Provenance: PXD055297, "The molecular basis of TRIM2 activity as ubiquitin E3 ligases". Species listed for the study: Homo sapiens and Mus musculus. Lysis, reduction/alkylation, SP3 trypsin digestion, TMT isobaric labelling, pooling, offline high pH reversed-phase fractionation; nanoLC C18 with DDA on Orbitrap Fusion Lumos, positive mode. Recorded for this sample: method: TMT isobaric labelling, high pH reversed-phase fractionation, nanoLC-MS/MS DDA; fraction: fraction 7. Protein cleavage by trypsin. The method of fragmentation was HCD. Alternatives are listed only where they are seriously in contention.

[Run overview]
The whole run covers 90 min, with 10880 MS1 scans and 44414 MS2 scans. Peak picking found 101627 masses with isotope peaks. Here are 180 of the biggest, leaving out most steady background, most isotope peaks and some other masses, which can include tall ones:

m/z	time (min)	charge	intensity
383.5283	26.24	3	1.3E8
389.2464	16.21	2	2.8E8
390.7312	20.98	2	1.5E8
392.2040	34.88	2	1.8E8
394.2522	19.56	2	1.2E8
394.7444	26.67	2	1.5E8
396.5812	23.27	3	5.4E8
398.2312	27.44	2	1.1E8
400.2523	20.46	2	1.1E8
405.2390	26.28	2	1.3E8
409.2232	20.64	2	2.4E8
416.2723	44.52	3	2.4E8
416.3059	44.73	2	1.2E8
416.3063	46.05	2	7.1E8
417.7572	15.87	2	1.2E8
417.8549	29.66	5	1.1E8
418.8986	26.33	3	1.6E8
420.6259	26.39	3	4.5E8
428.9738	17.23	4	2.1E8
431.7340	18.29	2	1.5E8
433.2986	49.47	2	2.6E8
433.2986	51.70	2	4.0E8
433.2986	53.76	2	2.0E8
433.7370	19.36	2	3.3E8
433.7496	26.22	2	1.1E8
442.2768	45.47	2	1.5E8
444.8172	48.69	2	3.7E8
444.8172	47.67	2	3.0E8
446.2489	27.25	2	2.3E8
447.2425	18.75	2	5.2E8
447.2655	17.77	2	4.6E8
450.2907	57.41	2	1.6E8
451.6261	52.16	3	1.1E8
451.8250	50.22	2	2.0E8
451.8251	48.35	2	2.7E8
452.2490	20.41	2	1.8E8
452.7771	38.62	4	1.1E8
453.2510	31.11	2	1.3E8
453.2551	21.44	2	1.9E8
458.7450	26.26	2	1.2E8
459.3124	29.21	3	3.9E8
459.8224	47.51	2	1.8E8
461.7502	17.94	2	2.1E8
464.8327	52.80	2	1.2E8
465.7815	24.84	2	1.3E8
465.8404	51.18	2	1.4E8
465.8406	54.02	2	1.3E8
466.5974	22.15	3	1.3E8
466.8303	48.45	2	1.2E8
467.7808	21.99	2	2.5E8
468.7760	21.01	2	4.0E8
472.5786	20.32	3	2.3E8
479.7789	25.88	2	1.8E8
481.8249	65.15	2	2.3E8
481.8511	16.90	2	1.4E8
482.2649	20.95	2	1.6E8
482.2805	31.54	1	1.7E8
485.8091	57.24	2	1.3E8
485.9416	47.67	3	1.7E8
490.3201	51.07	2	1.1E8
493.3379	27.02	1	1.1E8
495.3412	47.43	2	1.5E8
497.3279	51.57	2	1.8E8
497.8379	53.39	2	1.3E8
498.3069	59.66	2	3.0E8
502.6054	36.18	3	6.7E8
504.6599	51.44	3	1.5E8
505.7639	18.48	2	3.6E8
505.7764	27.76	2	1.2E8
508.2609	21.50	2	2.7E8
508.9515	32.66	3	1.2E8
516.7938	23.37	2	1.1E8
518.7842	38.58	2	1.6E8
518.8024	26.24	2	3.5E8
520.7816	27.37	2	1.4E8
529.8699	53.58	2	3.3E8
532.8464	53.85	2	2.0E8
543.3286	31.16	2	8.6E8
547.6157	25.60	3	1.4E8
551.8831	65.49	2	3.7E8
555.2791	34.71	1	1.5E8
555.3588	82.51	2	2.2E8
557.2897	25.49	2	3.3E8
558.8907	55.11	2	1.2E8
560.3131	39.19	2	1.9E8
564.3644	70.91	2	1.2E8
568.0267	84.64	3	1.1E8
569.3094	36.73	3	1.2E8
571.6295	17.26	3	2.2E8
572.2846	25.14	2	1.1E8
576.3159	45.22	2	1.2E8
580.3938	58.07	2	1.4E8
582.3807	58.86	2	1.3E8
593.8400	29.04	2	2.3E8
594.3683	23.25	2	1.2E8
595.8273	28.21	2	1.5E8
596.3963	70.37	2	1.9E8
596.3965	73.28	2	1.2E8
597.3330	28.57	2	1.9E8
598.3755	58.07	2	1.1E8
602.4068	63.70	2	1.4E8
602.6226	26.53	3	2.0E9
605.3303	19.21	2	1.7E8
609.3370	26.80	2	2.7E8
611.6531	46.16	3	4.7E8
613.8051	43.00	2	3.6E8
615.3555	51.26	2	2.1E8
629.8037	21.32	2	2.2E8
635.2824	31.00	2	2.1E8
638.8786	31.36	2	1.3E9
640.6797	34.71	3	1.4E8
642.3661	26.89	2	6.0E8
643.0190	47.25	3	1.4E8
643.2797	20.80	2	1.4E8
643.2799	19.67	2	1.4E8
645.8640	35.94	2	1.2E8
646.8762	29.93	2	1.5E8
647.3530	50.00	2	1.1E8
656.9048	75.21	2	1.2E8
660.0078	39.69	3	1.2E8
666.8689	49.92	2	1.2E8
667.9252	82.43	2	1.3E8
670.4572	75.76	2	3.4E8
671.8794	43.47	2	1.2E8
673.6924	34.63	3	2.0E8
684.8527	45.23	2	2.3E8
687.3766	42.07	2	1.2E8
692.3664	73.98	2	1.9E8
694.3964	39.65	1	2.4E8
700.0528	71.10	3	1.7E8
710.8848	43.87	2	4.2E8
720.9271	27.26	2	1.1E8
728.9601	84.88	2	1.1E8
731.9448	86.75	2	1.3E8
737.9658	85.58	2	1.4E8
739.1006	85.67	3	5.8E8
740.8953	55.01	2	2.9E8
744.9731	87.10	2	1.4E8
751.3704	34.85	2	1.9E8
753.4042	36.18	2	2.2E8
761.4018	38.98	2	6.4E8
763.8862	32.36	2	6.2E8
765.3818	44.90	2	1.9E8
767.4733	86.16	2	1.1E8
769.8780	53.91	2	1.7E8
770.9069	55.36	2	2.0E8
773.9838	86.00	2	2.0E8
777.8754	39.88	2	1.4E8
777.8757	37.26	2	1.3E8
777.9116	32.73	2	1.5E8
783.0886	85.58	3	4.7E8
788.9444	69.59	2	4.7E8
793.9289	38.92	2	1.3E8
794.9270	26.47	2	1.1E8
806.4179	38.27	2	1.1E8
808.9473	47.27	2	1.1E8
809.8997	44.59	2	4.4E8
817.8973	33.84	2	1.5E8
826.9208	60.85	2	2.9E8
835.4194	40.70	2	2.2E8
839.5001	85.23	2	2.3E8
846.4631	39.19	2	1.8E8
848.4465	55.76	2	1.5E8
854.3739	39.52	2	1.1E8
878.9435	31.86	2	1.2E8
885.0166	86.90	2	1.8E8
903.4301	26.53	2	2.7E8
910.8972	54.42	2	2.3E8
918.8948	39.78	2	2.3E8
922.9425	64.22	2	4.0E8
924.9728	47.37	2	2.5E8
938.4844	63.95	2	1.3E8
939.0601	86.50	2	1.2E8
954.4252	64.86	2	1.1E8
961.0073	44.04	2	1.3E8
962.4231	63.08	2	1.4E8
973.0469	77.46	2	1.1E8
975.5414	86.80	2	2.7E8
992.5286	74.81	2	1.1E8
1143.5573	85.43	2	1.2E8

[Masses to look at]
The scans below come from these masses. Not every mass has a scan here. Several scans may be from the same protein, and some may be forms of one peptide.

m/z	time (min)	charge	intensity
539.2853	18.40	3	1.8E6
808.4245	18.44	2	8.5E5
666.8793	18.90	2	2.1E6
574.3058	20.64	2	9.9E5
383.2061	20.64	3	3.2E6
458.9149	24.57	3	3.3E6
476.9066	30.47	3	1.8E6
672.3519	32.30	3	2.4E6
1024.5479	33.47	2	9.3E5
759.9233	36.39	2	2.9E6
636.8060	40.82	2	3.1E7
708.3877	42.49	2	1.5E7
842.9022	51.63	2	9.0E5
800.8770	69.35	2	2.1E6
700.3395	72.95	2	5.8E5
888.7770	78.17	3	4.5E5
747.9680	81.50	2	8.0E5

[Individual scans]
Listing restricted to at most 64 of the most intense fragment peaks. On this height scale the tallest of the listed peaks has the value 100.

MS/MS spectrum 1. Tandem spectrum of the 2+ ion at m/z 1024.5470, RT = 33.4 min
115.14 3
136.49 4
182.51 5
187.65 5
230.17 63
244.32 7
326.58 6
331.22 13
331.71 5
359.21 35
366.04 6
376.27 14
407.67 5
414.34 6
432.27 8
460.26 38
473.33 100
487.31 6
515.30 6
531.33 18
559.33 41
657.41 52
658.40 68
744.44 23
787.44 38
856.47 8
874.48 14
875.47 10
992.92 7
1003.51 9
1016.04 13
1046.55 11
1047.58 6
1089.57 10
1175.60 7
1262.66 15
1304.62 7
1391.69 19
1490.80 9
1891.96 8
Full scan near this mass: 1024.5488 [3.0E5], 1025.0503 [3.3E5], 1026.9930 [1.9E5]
Marked peaks: 376.27 -> y1 +K(+229.16), 473.33 -> y2 +P, 657.41 -> y4 +PS, 744.44 -> y5 +S, 1046.55 -> y8 +SSQ, 359.21 -> b1 +(+229.16)-E, 460.26 -> b2 +T, 559.33 -> b3 +V, 658.40 -> b4 +V, 787.44 -> b5 +E, 874.48 -> b6 +S, 1089.57 -> b8 +QS, 1391.69 -> b11 +SQS, 856.47 -> b6-H2O, 331.22 -> a1, 432.27 -> a2, 531.33 -> a3, 1016.04 -> precursor-NH3²⁺, 230.17 -> intact tag
Top candidate: (+229.16)-ETVVESQSSQSPSPK(+229.16) (99%)
Source protein: MKIAA3013 protein (Scaf11, Q6ZPE9)

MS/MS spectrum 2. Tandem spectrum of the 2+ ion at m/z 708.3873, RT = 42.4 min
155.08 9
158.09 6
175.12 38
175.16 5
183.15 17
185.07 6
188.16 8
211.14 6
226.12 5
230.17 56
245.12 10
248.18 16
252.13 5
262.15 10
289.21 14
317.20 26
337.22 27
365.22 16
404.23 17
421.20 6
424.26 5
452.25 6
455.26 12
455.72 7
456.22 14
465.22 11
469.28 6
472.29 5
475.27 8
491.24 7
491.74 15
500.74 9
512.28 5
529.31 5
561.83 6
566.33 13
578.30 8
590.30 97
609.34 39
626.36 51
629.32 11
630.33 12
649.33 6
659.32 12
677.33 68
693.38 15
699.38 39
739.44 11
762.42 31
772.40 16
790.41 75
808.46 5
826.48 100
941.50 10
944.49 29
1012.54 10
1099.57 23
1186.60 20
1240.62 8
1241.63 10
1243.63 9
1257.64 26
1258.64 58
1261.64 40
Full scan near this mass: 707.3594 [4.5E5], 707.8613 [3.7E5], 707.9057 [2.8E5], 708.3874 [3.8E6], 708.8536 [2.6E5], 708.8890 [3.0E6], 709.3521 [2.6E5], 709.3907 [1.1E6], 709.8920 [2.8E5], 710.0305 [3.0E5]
Marked peaks: 175.12 -> y1 +R, 262.15 -> y2 +S, 472.29 -> y4 +PI, 529.31 -> y5 +G, 626.36 -> y6 +P, 739.44 -> y7 +L, 826.48 -> y8 +S, 941.50 -> y9 +D, 1012.54 -> y10 +A, 1099.57 -> y11 +S, 317.20 -> b1 +(+229.16)-S, 404.23 -> b2 +S, 475.27 -> b3 +A, 590.30 -> b4 +D, 677.33 -> b5 +S, 790.41 -> b6 +L, 944.49 -> b8 +PG, 158.09 -> y1-NH3, 245.12 -> y2-NH3, 455.26 -> y4-NH3, 512.28 -> y5-NH3, 609.34 -> y6-NH3, 808.46 -> y8-H2O, 659.32 -> b5-H2O, 772.40 -> b6-H2O, 289.21 -> a1, 649.33 -> a5, 762.42 -> a6, 699.38 -> precursor-H2O²⁺, 155.08 -> internal PG, 183.15 -> internal LP-CO, 211.14 -> internal LP, 252.13 -> internal PGP, 365.22 -> internal LPGP, 452.25 -> internal PGPIS, 230.17 -> intact tag
Top candidate: (+229.16)-SSADSLPGPISR (99%)
Source protein: Nuclear receptor coactivator 5 (Ncoa5, Q91W39)

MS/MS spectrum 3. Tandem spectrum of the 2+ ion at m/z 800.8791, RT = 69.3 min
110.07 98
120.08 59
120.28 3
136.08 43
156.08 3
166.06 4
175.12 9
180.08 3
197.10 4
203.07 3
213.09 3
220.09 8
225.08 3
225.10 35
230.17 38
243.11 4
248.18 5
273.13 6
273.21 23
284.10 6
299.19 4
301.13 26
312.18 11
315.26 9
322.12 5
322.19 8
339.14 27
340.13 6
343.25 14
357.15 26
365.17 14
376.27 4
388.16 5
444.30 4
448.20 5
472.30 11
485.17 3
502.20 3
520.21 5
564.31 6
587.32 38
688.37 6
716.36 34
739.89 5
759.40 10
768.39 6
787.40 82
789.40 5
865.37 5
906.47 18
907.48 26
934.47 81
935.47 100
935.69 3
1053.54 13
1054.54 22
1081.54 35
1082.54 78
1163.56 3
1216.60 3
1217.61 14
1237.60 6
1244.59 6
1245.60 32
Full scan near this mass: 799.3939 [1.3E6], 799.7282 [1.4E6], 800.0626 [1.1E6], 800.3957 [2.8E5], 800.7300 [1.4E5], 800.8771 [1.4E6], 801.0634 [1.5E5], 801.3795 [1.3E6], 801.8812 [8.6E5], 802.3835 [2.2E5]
Marked peaks: 220.09 -> y2 +SN, 357.15 -> y3 +H, 520.21 -> y4 +Y, 343.25 -> b1 +(+229.16)-L, 472.30 -> b2 +E, 587.32 -> b3 +D, 716.36 -> b4 +E, 787.40 -> b5 +A, 934.47 -> b6 +F, 1081.54 -> b7 +F, 1244.59 -> b8 +Y, 203.07 -> y2-NH3, 339.14 -> y3-H2O, 502.20 -> y4-H2O, 315.26 -> a1, 444.30 -> a2, 688.37 -> a4, 759.40 -> a5, 906.47 -> a6, 1053.54 -> a7, 1216.60 -> a8, 197.10 -> internal HS-CO, 225.10 -> internal HS, 273.13 -> internal YH-CO, 301.13 -> internal YH, 388.16 -> internal YHS, 448.20 -> internal FYH, 110.07 -> immonium H, 120.08 -> immonium F, 136.08 -> immonium Y, 230.17 -> intact tag
Top candidate: (+229.16)-LEDEAFFYHSN (99%)
Source protein: Thymocyte nuclear protein 1 (Thyn1, Q91YJ3)

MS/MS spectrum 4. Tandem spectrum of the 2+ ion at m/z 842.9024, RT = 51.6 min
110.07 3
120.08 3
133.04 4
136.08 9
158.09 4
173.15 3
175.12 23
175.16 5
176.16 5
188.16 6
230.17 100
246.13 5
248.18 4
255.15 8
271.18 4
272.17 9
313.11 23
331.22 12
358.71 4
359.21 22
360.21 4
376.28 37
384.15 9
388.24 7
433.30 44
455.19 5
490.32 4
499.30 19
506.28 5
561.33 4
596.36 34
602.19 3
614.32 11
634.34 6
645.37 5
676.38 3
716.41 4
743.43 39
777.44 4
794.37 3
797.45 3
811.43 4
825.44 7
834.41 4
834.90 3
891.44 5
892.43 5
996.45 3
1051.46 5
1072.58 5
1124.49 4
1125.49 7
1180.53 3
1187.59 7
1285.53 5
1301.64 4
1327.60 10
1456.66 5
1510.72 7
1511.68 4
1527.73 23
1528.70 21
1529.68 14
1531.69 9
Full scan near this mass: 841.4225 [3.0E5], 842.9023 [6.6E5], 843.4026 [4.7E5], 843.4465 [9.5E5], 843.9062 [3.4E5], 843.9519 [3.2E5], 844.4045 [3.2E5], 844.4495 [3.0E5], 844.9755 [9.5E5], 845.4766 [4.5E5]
Marked peaks: 175.12 -> y1 +R, 834.41 -> y7, 891.44 -> y8 +G, 1051.46 -> y9 +C(+57.02), 359.21 -> b1 +(+229.16)-E, 506.28 -> b2 +F, 634.34 -> b3 +Q, 794.37 -> b4 +C(+57.02), 1124.49 -> b8, 158.09 -> y1-NH3, 271.18 -> y2-NH3, 331.22 -> a1, 120.08 -> immonium F, 133.04 -> immonium C(cam), 230.17 -> intact tag, 892.43 -> y8 M+1
Top candidate: (+229.16)-EFQC(+57.02)GSGEC(+57.02)ILR (99%)
Source protein: Low-density lipoprotein receptor-related protein 2 (Lrp2, A2ARV4)

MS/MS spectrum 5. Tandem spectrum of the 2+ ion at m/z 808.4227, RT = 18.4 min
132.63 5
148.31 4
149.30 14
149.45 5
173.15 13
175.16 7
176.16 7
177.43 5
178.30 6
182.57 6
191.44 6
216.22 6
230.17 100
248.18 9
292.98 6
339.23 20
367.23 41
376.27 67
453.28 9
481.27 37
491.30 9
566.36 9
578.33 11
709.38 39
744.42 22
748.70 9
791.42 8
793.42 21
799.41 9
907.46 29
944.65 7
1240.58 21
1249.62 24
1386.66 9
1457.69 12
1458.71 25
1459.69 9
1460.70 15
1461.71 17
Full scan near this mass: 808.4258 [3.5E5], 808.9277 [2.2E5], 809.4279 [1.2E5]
Marked peaks: 376.27 -> y1 +K(+229.16), 491.30 -> y2 +D, 578.33 -> y3 +S, 793.42 -> y5 +SQ, 907.46 -> y6 +N, 1249.62 -> y9 +NLD, 367.23 -> b1 +(+229.16)-H, 481.27 -> b2 +N, 709.38 -> b4 +LD, 1240.58 -> b9, 339.23 -> a1, 453.28 -> a2, 566.36 -> a3, 799.41 -> precursor-H2O²⁺, 230.17 -> intact tag
Top candidate: (+229.16)-HNLDNSQSDK(+229.16) (99%)
Source protein: MKIAA3013 protein (Scaf11, Q6ZPE9)

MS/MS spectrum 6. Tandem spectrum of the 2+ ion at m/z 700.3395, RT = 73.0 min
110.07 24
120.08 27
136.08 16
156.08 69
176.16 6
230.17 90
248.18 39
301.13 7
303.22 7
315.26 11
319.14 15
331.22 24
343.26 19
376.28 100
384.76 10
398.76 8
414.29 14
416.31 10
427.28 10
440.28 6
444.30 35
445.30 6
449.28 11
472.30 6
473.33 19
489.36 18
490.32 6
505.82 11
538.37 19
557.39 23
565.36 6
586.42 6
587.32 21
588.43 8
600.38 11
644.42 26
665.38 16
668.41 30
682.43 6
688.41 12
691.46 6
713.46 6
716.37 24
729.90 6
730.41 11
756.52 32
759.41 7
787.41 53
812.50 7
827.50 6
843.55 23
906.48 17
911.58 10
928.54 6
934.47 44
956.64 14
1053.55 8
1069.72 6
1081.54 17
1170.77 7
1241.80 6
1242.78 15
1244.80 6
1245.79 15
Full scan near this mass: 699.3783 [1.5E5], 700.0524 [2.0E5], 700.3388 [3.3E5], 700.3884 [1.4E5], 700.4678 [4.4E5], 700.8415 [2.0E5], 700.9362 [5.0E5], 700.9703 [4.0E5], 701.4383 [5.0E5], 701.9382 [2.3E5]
Relative to scan 3, this peptide measures about 201.08 Da lighter. The peaks in common include scan 3's b1, b2, b3, b4, b5, b6 and b7. Shifted by that mass: scan 3's y3 to 156.08 (y1 here).
Marked peaks: 156.08 -> y1 +H, 319.14 -> y2 +Y, 343.26 -> b1 +(+229.16)-L, 472.30 -> b2 +E, 587.32 -> b3 +D, 716.37 -> b4 +E, 787.41 -> b5 +A, 934.47 -> b6 +F, 1081.54 -> b7 +F, 301.13 -> y2-H2O, 315.26 -> a1, 444.30 -> a2, 759.41 -> a5, 906.48 -> a6, 1053.55 -> a7, 110.07 -> immonium H, 120.08 -> immonium F, 136.08 -> immonium Y, 230.17 -> intact tag
Top candidate: (+229.16)-LEDEAFFYH (99%)
Source protein: Thymocyte nuclear protein 1 (Thyn1, Q91YJ3)

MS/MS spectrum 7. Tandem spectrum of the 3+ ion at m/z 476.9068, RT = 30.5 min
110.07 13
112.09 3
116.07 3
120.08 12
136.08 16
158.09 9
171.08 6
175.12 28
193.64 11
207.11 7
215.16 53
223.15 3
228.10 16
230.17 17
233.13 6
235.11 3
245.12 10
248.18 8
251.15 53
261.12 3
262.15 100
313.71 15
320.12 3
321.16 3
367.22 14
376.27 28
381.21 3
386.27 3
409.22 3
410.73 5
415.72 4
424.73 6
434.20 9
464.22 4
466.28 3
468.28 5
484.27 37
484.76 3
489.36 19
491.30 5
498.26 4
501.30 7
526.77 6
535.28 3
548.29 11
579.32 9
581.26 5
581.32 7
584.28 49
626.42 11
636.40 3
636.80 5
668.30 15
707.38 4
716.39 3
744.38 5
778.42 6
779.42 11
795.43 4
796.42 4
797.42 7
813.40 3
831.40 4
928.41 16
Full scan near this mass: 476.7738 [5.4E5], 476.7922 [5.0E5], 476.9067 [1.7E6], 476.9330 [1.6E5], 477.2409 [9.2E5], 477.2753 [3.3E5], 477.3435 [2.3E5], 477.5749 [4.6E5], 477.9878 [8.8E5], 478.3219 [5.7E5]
Marked peaks: 175.12 -> y1 +R, 262.15 -> y2 +S, 434.20 -> y4 +GD, 668.30 -> y6 +SF, 928.41 -> y8 +PY, 386.27 -> b1 +(+229.16)-R, 193.64 -> b1²⁺, 501.30 -> b2 +D, 251.15 -> b2²⁺, 381.21 -> b4²⁺ +PY, 424.73 -> b5²⁺ +S, 498.26 -> b6²⁺ +F, 526.77 -> b7²⁺ +G, 584.28 -> b8²⁺ +D, 158.09 -> y1-NH3, 245.12 -> y2-NH3, 484.27 -> b2-NH3, 581.32 -> b3-NH3, 744.38 -> b4-NH3, 415.72 -> b5-H2O²⁺, 207.11 -> internal SF-CO, 233.13 -> internal PY-CO, 235.11 -> internal SF, 261.12 -> internal PY, 320.12 -> internal FGD, 112.09 -> immonium R-NH3, 120.08 -> immonium F, 136.08 -> immonium Y, 230.17 -> intact tag
Top candidate: (+229.16)-RDPYSFGDSR (99%)
Source protein: Nuclear receptor coactivator 5 (Ncoa5, Q91W39)

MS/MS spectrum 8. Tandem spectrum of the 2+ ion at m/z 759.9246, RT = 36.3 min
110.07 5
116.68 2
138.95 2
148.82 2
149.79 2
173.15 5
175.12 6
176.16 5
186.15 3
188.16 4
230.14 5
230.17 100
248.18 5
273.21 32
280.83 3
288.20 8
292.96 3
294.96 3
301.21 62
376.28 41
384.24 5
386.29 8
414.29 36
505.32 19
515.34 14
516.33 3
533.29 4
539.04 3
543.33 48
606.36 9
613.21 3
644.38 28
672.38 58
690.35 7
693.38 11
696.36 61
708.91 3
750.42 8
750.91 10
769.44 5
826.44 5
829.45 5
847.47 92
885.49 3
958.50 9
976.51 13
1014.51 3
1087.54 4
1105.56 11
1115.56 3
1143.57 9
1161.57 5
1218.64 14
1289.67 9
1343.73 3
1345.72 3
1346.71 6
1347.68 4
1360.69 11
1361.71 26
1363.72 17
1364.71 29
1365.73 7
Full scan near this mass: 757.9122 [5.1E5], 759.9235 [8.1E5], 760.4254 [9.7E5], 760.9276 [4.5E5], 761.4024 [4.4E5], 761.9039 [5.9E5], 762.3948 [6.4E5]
Marked peaks: 376.28 -> y1 +K(+229.16), 505.32 -> y2 +E, 606.36 -> y3 +T, 750.42 -> y5 +GS, 847.47 -> y6 +P, 976.51 -> y7 +E, 1105.56 -> y8 +E, 1218.64 -> y9 +L, 301.21 -> b1 +(+229.16)-A, 414.29 -> b2 +L, 543.33 -> b3 +E, 672.38 -> b4 +E, 769.44 -> b5 +P, 826.44 -> b6 +G, 1143.57 -> b9 +STE, 958.50 -> y7-H2O, 1087.54 -> y8-H2O, 273.21 -> a1, 386.29 -> a2, 515.34 -> a3, 644.38 -> a4, 750.91 -> precursor-H2O²⁺, 230.17 -> intact tag
Top candidate: (+229.16)-ALEEPGSTEK(+229.16) (99%)
Source protein: MKIAA3013 protein (Scaf11, Q6ZPE9)

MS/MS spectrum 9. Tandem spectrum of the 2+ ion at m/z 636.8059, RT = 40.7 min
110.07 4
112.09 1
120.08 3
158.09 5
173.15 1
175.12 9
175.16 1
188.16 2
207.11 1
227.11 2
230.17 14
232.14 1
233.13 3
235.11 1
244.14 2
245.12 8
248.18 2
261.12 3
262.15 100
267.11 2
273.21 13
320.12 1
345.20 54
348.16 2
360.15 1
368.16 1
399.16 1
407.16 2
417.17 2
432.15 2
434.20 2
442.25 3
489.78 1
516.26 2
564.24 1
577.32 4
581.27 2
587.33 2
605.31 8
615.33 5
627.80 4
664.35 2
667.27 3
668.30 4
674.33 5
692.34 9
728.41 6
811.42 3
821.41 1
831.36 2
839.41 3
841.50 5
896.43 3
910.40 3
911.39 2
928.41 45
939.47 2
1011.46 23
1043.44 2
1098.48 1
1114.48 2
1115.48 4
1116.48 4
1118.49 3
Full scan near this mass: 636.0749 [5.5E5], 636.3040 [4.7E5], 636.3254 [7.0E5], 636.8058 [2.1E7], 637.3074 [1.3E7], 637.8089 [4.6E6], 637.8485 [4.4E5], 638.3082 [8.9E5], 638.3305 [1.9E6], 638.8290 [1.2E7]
Relative to scan 7, the neutral mass is about 156.10 Da lighter. Recurring here: that scan's y1, y2, y4, y6 and y8. Moved by the same mass: scan 7's b2 to 345.20 (b1 here).
Marked peaks: 175.12 -> y1 +R, 262.15 -> y2 +S, 434.20 -> y4 +GD, 581.27 -> y5 +F, 668.30 -> y6 +S, 831.36 -> y7 +Y, 928.41 -> y8 +P, 345.20 -> b1 +(+229.16)-D, 442.25 -> b2 +P, 605.31 -> b3 +Y, 692.34 -> b4 +S, 839.41 -> b5 +F, 896.43 -> b6 +G, 1011.46 -> b7 +D, 158.09 -> y1-NH3, 244.14 -> y2-H2O, 245.12 -> y2-NH3, 360.15 -> y3-NH3, 417.17 -> y4-NH3, 564.24 -> y5-NH3, 910.40 -> y8-H2O, 911.39 -> y8-NH3, 674.33 -> b4-H2O, 821.41 -> b5-H2O, 577.32 -> a3, 664.35 -> a4, 811.42 -> a5, 627.80 -> precursor-H2O²⁺, 207.11 -> internal SF-CO, 233.13 -> internal PY-CO, 235.11 -> internal SF, 261.12 -> internal PY, 320.12 -> internal FGD, 348.16 -> internal PYS, 407.16 -> internal SFGD, 667.27 -> internal PYSFGD, 112.09 -> immonium R-NH3, 120.08 -> immonium F, 230.17 -> intact tag
Top candidate: (+229.16)-DPYSFGDSR (99%)
Source protein: Nuclear receptor coactivator 5 (Ncoa5, Q91W39)

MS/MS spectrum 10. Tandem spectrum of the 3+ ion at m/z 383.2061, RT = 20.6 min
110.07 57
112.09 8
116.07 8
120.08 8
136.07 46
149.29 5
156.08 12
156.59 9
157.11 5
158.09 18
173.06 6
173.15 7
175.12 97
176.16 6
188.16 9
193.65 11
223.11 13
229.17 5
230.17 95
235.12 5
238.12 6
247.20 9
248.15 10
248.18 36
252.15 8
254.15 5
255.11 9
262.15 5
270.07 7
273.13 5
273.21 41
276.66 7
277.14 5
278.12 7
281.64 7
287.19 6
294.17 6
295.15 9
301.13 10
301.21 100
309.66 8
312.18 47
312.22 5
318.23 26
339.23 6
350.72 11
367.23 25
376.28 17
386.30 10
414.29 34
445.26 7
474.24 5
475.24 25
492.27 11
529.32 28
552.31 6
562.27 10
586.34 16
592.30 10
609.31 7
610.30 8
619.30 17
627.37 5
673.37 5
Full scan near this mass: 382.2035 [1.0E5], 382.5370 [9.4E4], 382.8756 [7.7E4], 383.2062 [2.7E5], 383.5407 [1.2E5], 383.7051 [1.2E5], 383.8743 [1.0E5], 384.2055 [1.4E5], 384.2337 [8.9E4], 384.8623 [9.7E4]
Marked peaks: 175.12 -> y1 +R, 312.18 -> y2 +H, 156.59 -> y2²⁺, 475.24 -> y3 +Y, 238.12 -> y3²⁺, 562.27 -> y4 +S, 281.64 -> y4²⁺, 619.30 -> y5 +G, 301.21 -> b1 +(+229.16)-A, 414.29 -> b2 +I, 529.32 -> b3 +N(+0.98), 586.34 -> b4 +G, 673.37 -> b5 +S, 157.11 -> y1-H2O, 158.09 -> y1-NH3, 294.17 -> y2-H2O, 295.15 -> y2-NH3, 273.21 -> a1, 386.30 -> a2, 173.06 -> internal N(+0.98)G, 273.13 -> internal YH-CO, 301.13 -> internal YH, 110.07 -> immonium H, 112.09 -> immonium R-NH3, 136.07 -> immonium Y, 230.17 -> intact tag
Top candidate: (+229.16)-AIN(+0.98)GSYHR (99%)
Source protein: LETM1 domain-containing protein 1 (Letmd1, Q924L1)

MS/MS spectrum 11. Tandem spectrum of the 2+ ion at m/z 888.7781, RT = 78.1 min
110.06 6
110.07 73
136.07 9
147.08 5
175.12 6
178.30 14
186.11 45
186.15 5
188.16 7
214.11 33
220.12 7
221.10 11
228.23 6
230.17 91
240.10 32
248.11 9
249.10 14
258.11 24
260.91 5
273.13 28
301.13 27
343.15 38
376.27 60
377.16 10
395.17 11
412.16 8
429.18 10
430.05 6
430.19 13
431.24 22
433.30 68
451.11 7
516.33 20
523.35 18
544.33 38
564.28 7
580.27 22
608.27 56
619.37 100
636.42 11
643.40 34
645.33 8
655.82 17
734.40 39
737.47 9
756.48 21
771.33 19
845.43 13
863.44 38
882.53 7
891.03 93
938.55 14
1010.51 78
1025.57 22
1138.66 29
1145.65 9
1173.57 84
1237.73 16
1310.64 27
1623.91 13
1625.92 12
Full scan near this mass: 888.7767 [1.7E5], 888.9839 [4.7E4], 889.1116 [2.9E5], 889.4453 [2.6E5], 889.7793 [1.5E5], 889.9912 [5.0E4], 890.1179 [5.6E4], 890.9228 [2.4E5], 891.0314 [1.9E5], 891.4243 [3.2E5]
Marked peaks: -
Top candidate: no confident match

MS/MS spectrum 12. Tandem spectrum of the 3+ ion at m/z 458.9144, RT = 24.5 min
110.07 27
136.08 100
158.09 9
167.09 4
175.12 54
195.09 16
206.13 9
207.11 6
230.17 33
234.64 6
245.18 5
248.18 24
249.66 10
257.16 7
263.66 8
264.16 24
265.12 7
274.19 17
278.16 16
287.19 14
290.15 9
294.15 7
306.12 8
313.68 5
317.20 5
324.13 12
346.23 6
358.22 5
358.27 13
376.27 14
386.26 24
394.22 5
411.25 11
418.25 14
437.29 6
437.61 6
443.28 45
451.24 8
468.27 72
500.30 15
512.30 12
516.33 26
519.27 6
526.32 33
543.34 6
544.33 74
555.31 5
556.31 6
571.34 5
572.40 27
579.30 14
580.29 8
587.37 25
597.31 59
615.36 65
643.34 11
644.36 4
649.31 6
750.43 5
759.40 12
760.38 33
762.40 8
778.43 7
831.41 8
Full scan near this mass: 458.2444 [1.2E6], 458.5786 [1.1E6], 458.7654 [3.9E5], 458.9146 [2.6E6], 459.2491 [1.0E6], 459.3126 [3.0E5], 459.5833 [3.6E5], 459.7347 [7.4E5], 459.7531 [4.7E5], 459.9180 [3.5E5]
Marked peaks: 175.12 -> y1 +R, 274.19 -> y2 +V, 411.25 -> y3 +H, 206.13 -> y3²⁺, 468.27 -> y4 +G, 234.64 -> y4²⁺, 597.31 -> y5 +E, 760.38 -> y6 +Y, 831.41 -> y7 +A, 287.19 -> b1 +(+229.16)-G, 386.26 -> b2 +V, 443.28 -> b3 +G, 544.33 -> b4 +T, 615.36 -> b5 +A, 778.43 -> b6 +Y, 158.09 -> y1-NH3, 257.16 -> y2-NH3, 394.22 -> y3-NH3, 451.24 -> y4-NH3, 579.30 -> y5-H2O, 290.15 -> y5-H2O²⁺, 526.32 -> b4-H2O, 358.27 -> a2, 516.33 -> a4, 587.37 -> a5, 167.09 -> internal GH-CO, 195.09 -> internal GH, 294.15 -> internal GHV, 306.12 -> internal EGH-H2O, 324.13 -> internal EGH, 110.07 -> immonium H, 136.08 -> immonium Y, 230.17 -> intact tag
Top candidate: (+229.16)-GVGTAYEGHVR (99%)
Source protein: Serine/threonine-protein kinase MRCK alpha (Cdc42bpa, Q3UU96)

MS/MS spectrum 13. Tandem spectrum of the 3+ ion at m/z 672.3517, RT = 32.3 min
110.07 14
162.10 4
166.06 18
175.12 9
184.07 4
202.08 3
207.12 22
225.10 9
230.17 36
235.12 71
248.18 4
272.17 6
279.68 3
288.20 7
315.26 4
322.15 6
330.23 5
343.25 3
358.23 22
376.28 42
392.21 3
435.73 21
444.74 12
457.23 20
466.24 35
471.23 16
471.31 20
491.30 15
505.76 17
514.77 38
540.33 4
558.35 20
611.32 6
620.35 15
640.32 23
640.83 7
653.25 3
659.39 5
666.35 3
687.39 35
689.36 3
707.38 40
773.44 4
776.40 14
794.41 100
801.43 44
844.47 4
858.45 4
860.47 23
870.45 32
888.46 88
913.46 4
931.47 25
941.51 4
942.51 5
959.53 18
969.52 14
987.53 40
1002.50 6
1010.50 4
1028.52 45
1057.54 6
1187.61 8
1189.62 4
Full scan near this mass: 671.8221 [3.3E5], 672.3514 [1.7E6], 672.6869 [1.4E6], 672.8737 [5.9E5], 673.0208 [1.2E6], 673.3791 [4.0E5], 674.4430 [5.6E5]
Marked peaks: 376.28 -> y1 +K(+229.16), 491.30 -> y2 +D, 620.35 -> y3 +E, 707.38 -> y4 +S, 794.41 -> y5 +S, 931.47 -> y6 +H, 466.24 -> y6²⁺, 1028.52 -> y7 +P, 514.77 -> y7²⁺, 358.23 -> b1 +(+229.16)-Q, 471.31 -> b2 +L, 558.35 -> b3 +S, 687.39 -> b4 +E, 801.43 -> b5 +N, 888.46 -> b6 +S, 987.53 -> b7 +V, 611.32 -> b9²⁺ +PH, 689.36 -> y4-H2O, 776.40 -> y5-H2O, 913.46 -> y6-H2O, 457.23 -> y6-H2O²⁺, 1010.50 -> y7-H2O, 505.76 -> y7-H2O²⁺, 540.33 -> b3-H2O, 870.45 -> b6-H2O, 969.52 -> b7-H2O, 330.23 -> a1, 659.39 -> a4, 773.44 -> a5, 860.47 -> a6, 959.53 -> a7, 666.35 -> precursor-H2O³⁺, 184.07 -> internal NS-H2O, 202.08 -> internal NS, 207.12 -> internal PH-CO, 225.10 -> internal HS, 235.12 -> internal PH, 322.15 -> internal PHS, 653.25 -> internal PHSSED, 110.07 -> immonium H, 230.17 -> intact tag
Top candidate: (+229.16)-QLSENSVPHSSEDK(+229.16) (99%)
Source protein: MKIAA3013 protein (Scaf11, Q6ZPE9)

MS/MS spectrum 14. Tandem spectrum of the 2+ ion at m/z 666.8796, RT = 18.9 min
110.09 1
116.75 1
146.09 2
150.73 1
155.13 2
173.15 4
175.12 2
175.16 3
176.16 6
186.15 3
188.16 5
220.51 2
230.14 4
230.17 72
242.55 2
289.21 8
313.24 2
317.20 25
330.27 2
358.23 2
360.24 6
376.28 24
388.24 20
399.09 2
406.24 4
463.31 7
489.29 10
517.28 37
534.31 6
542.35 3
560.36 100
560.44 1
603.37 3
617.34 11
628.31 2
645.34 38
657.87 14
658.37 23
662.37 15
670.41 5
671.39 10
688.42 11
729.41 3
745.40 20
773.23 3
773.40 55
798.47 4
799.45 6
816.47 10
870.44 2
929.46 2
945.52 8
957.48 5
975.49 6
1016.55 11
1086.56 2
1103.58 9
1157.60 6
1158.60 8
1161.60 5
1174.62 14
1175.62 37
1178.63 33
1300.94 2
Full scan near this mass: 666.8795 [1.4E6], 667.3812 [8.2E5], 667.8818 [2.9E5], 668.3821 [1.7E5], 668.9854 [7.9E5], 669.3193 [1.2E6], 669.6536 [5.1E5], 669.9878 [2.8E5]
Marked peaks: 376.28 -> y1 +K(+229.16), 463.31 -> y2 +S, 560.36 -> y3 +P, 688.42 -> y4 +Q, 816.47 -> y5 +Q, 945.52 -> y6 +E, 1016.55 -> y7 +A, 317.20 -> b1 +(+229.16)-S, 388.24 -> b2 +A, 517.28 -> b3 +E, 645.34 -> b4 +Q, 773.40 -> b5 +Q, 957.48 -> b7 +PS, 542.35 -> y3-H2O, 670.41 -> y4-H2O, 671.39 -> y4-NH3, 798.47 -> y5-H2O, 799.45 -> y5-NH3, 628.31 -> b4-NH3, 289.21 -> a1, 360.24 -> a2, 489.29 -> a3, 617.34 -> a4, 745.40 -> a5, 657.87 -> precursor-H2O²⁺, 658.37 -> precursor-NH3²⁺, 230.17 -> intact tag
Top candidate: (+229.16)-SAEQQPSK(+229.16) (99%)
Source protein: MKIAA3013 protein (Scaf11, Q6ZPE9)

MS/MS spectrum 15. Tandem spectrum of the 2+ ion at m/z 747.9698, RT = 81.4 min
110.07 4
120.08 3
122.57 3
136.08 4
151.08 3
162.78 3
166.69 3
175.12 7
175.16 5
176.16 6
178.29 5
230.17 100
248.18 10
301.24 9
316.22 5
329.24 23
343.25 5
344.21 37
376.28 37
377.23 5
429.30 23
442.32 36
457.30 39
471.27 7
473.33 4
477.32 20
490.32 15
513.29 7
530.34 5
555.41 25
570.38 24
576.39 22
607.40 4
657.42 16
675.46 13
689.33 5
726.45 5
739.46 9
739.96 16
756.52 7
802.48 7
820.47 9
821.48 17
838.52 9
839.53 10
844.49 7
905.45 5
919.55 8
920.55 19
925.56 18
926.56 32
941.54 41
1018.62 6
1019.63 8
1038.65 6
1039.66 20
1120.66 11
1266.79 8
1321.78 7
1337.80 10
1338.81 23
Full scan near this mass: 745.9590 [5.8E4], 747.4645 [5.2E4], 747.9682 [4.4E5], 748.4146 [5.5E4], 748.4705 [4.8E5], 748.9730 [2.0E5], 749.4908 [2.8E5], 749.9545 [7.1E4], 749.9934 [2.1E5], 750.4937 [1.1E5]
Marked peaks: 376.28 -> y1 +K(+229.16), 477.32 -> y2 +T, 576.39 -> y3 +V, 675.46 -> y4 +V, 838.52 -> y5 +Y, 925.56 -> y6 +S, 1038.65 -> y7 +I, 344.21 -> b1 +(+229.16)-N, 457.30 -> b2 +L, 570.38 -> b3 +I, 657.42 -> b4 +S, 820.47 -> b5 +Y, 919.55 -> b6 +V, 1018.62 -> b7 +V, 316.22 -> a1, 429.30 -> a2, 739.46 -> precursor-NH3²⁺, 136.08 -> immonium Y, 230.17 -> intact tag
Top candidate: (+229.16)-NLISYVVTK(+229.16) (99%)
Source protein: LETM1 domain-containing protein 1 (Letmd1, Q924L1)

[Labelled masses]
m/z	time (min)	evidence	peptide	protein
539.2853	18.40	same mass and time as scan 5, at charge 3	(+229.16)-HNLDNSQSDK(+229.16)	Scaf11
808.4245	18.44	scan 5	(+229.16)-HNLDNSQSDK(+229.16)	Scaf11
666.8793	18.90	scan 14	(+229.16)-SAEQQPSK(+229.16)	Scaf11
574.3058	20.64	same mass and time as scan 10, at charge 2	(+229.16)-AIN(+0.98)GSYHR	Letmd1
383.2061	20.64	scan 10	(+229.16)-AIN(+0.98)GSYHR	Letmd1
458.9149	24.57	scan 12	(+229.16)-GVGTAYEGHVR	Cdc42bpa
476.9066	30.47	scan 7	(+229.16)-RDPYSFGDSR	Ncoa5
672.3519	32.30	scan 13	(+229.16)-QLSENSVPHSSEDK(+229.16)	Scaf11
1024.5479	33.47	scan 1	(+229.16)-ETVVESQSSQSPSPK(+229.16)	Scaf11
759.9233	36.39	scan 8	(+229.16)-ALEEPGSTEK(+229.16)	Scaf11
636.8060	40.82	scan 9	(+229.16)-DPYSFGDSR	Ncoa5
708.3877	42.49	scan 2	(+229.16)-SSADSLPGPISR	Ncoa5
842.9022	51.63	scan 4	(+229.16)-EFQC(+57.02)GSGEC(+57.02)ILR	Lrp2
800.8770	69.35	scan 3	(+229.16)-LEDEAFFYHSN	Thyn1
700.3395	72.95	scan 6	(+229.16)-LEDEAFFYH	Thyn1
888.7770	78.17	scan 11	unknown	-
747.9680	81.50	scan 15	(+229.16)-NLISYVVTK(+229.16)	Letmd1

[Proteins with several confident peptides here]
- Scans 1, 5, 8, 13 and 14: 5 peptides of MKIAA3013 protein (Scaf11, Q6ZPE9). These scans cover residues 726-735, 799-812, 874-888, 1161-1168 and 1451-1460 of its 1461 residues.
- Scans 2, 7 and 9: 3 peptides of Nuclear receptor coactivator 5 (Ncoa5, Q91W39). These scans cover residues 13-22 and 377-388 of its 579 residues.
- Scans 3 and 6: 2 peptides of Thymocyte nuclear protein 1 (Thyn1, Q91YJ3). These scans cover residues 108-118 of its 226 residues.
- Scans 10 and 15: 2 peptides of LETM1 domain-containing protein 1 (Letmd1, Q924L1). These scans cover residues 55-63 and 66-73 of its 360 residues.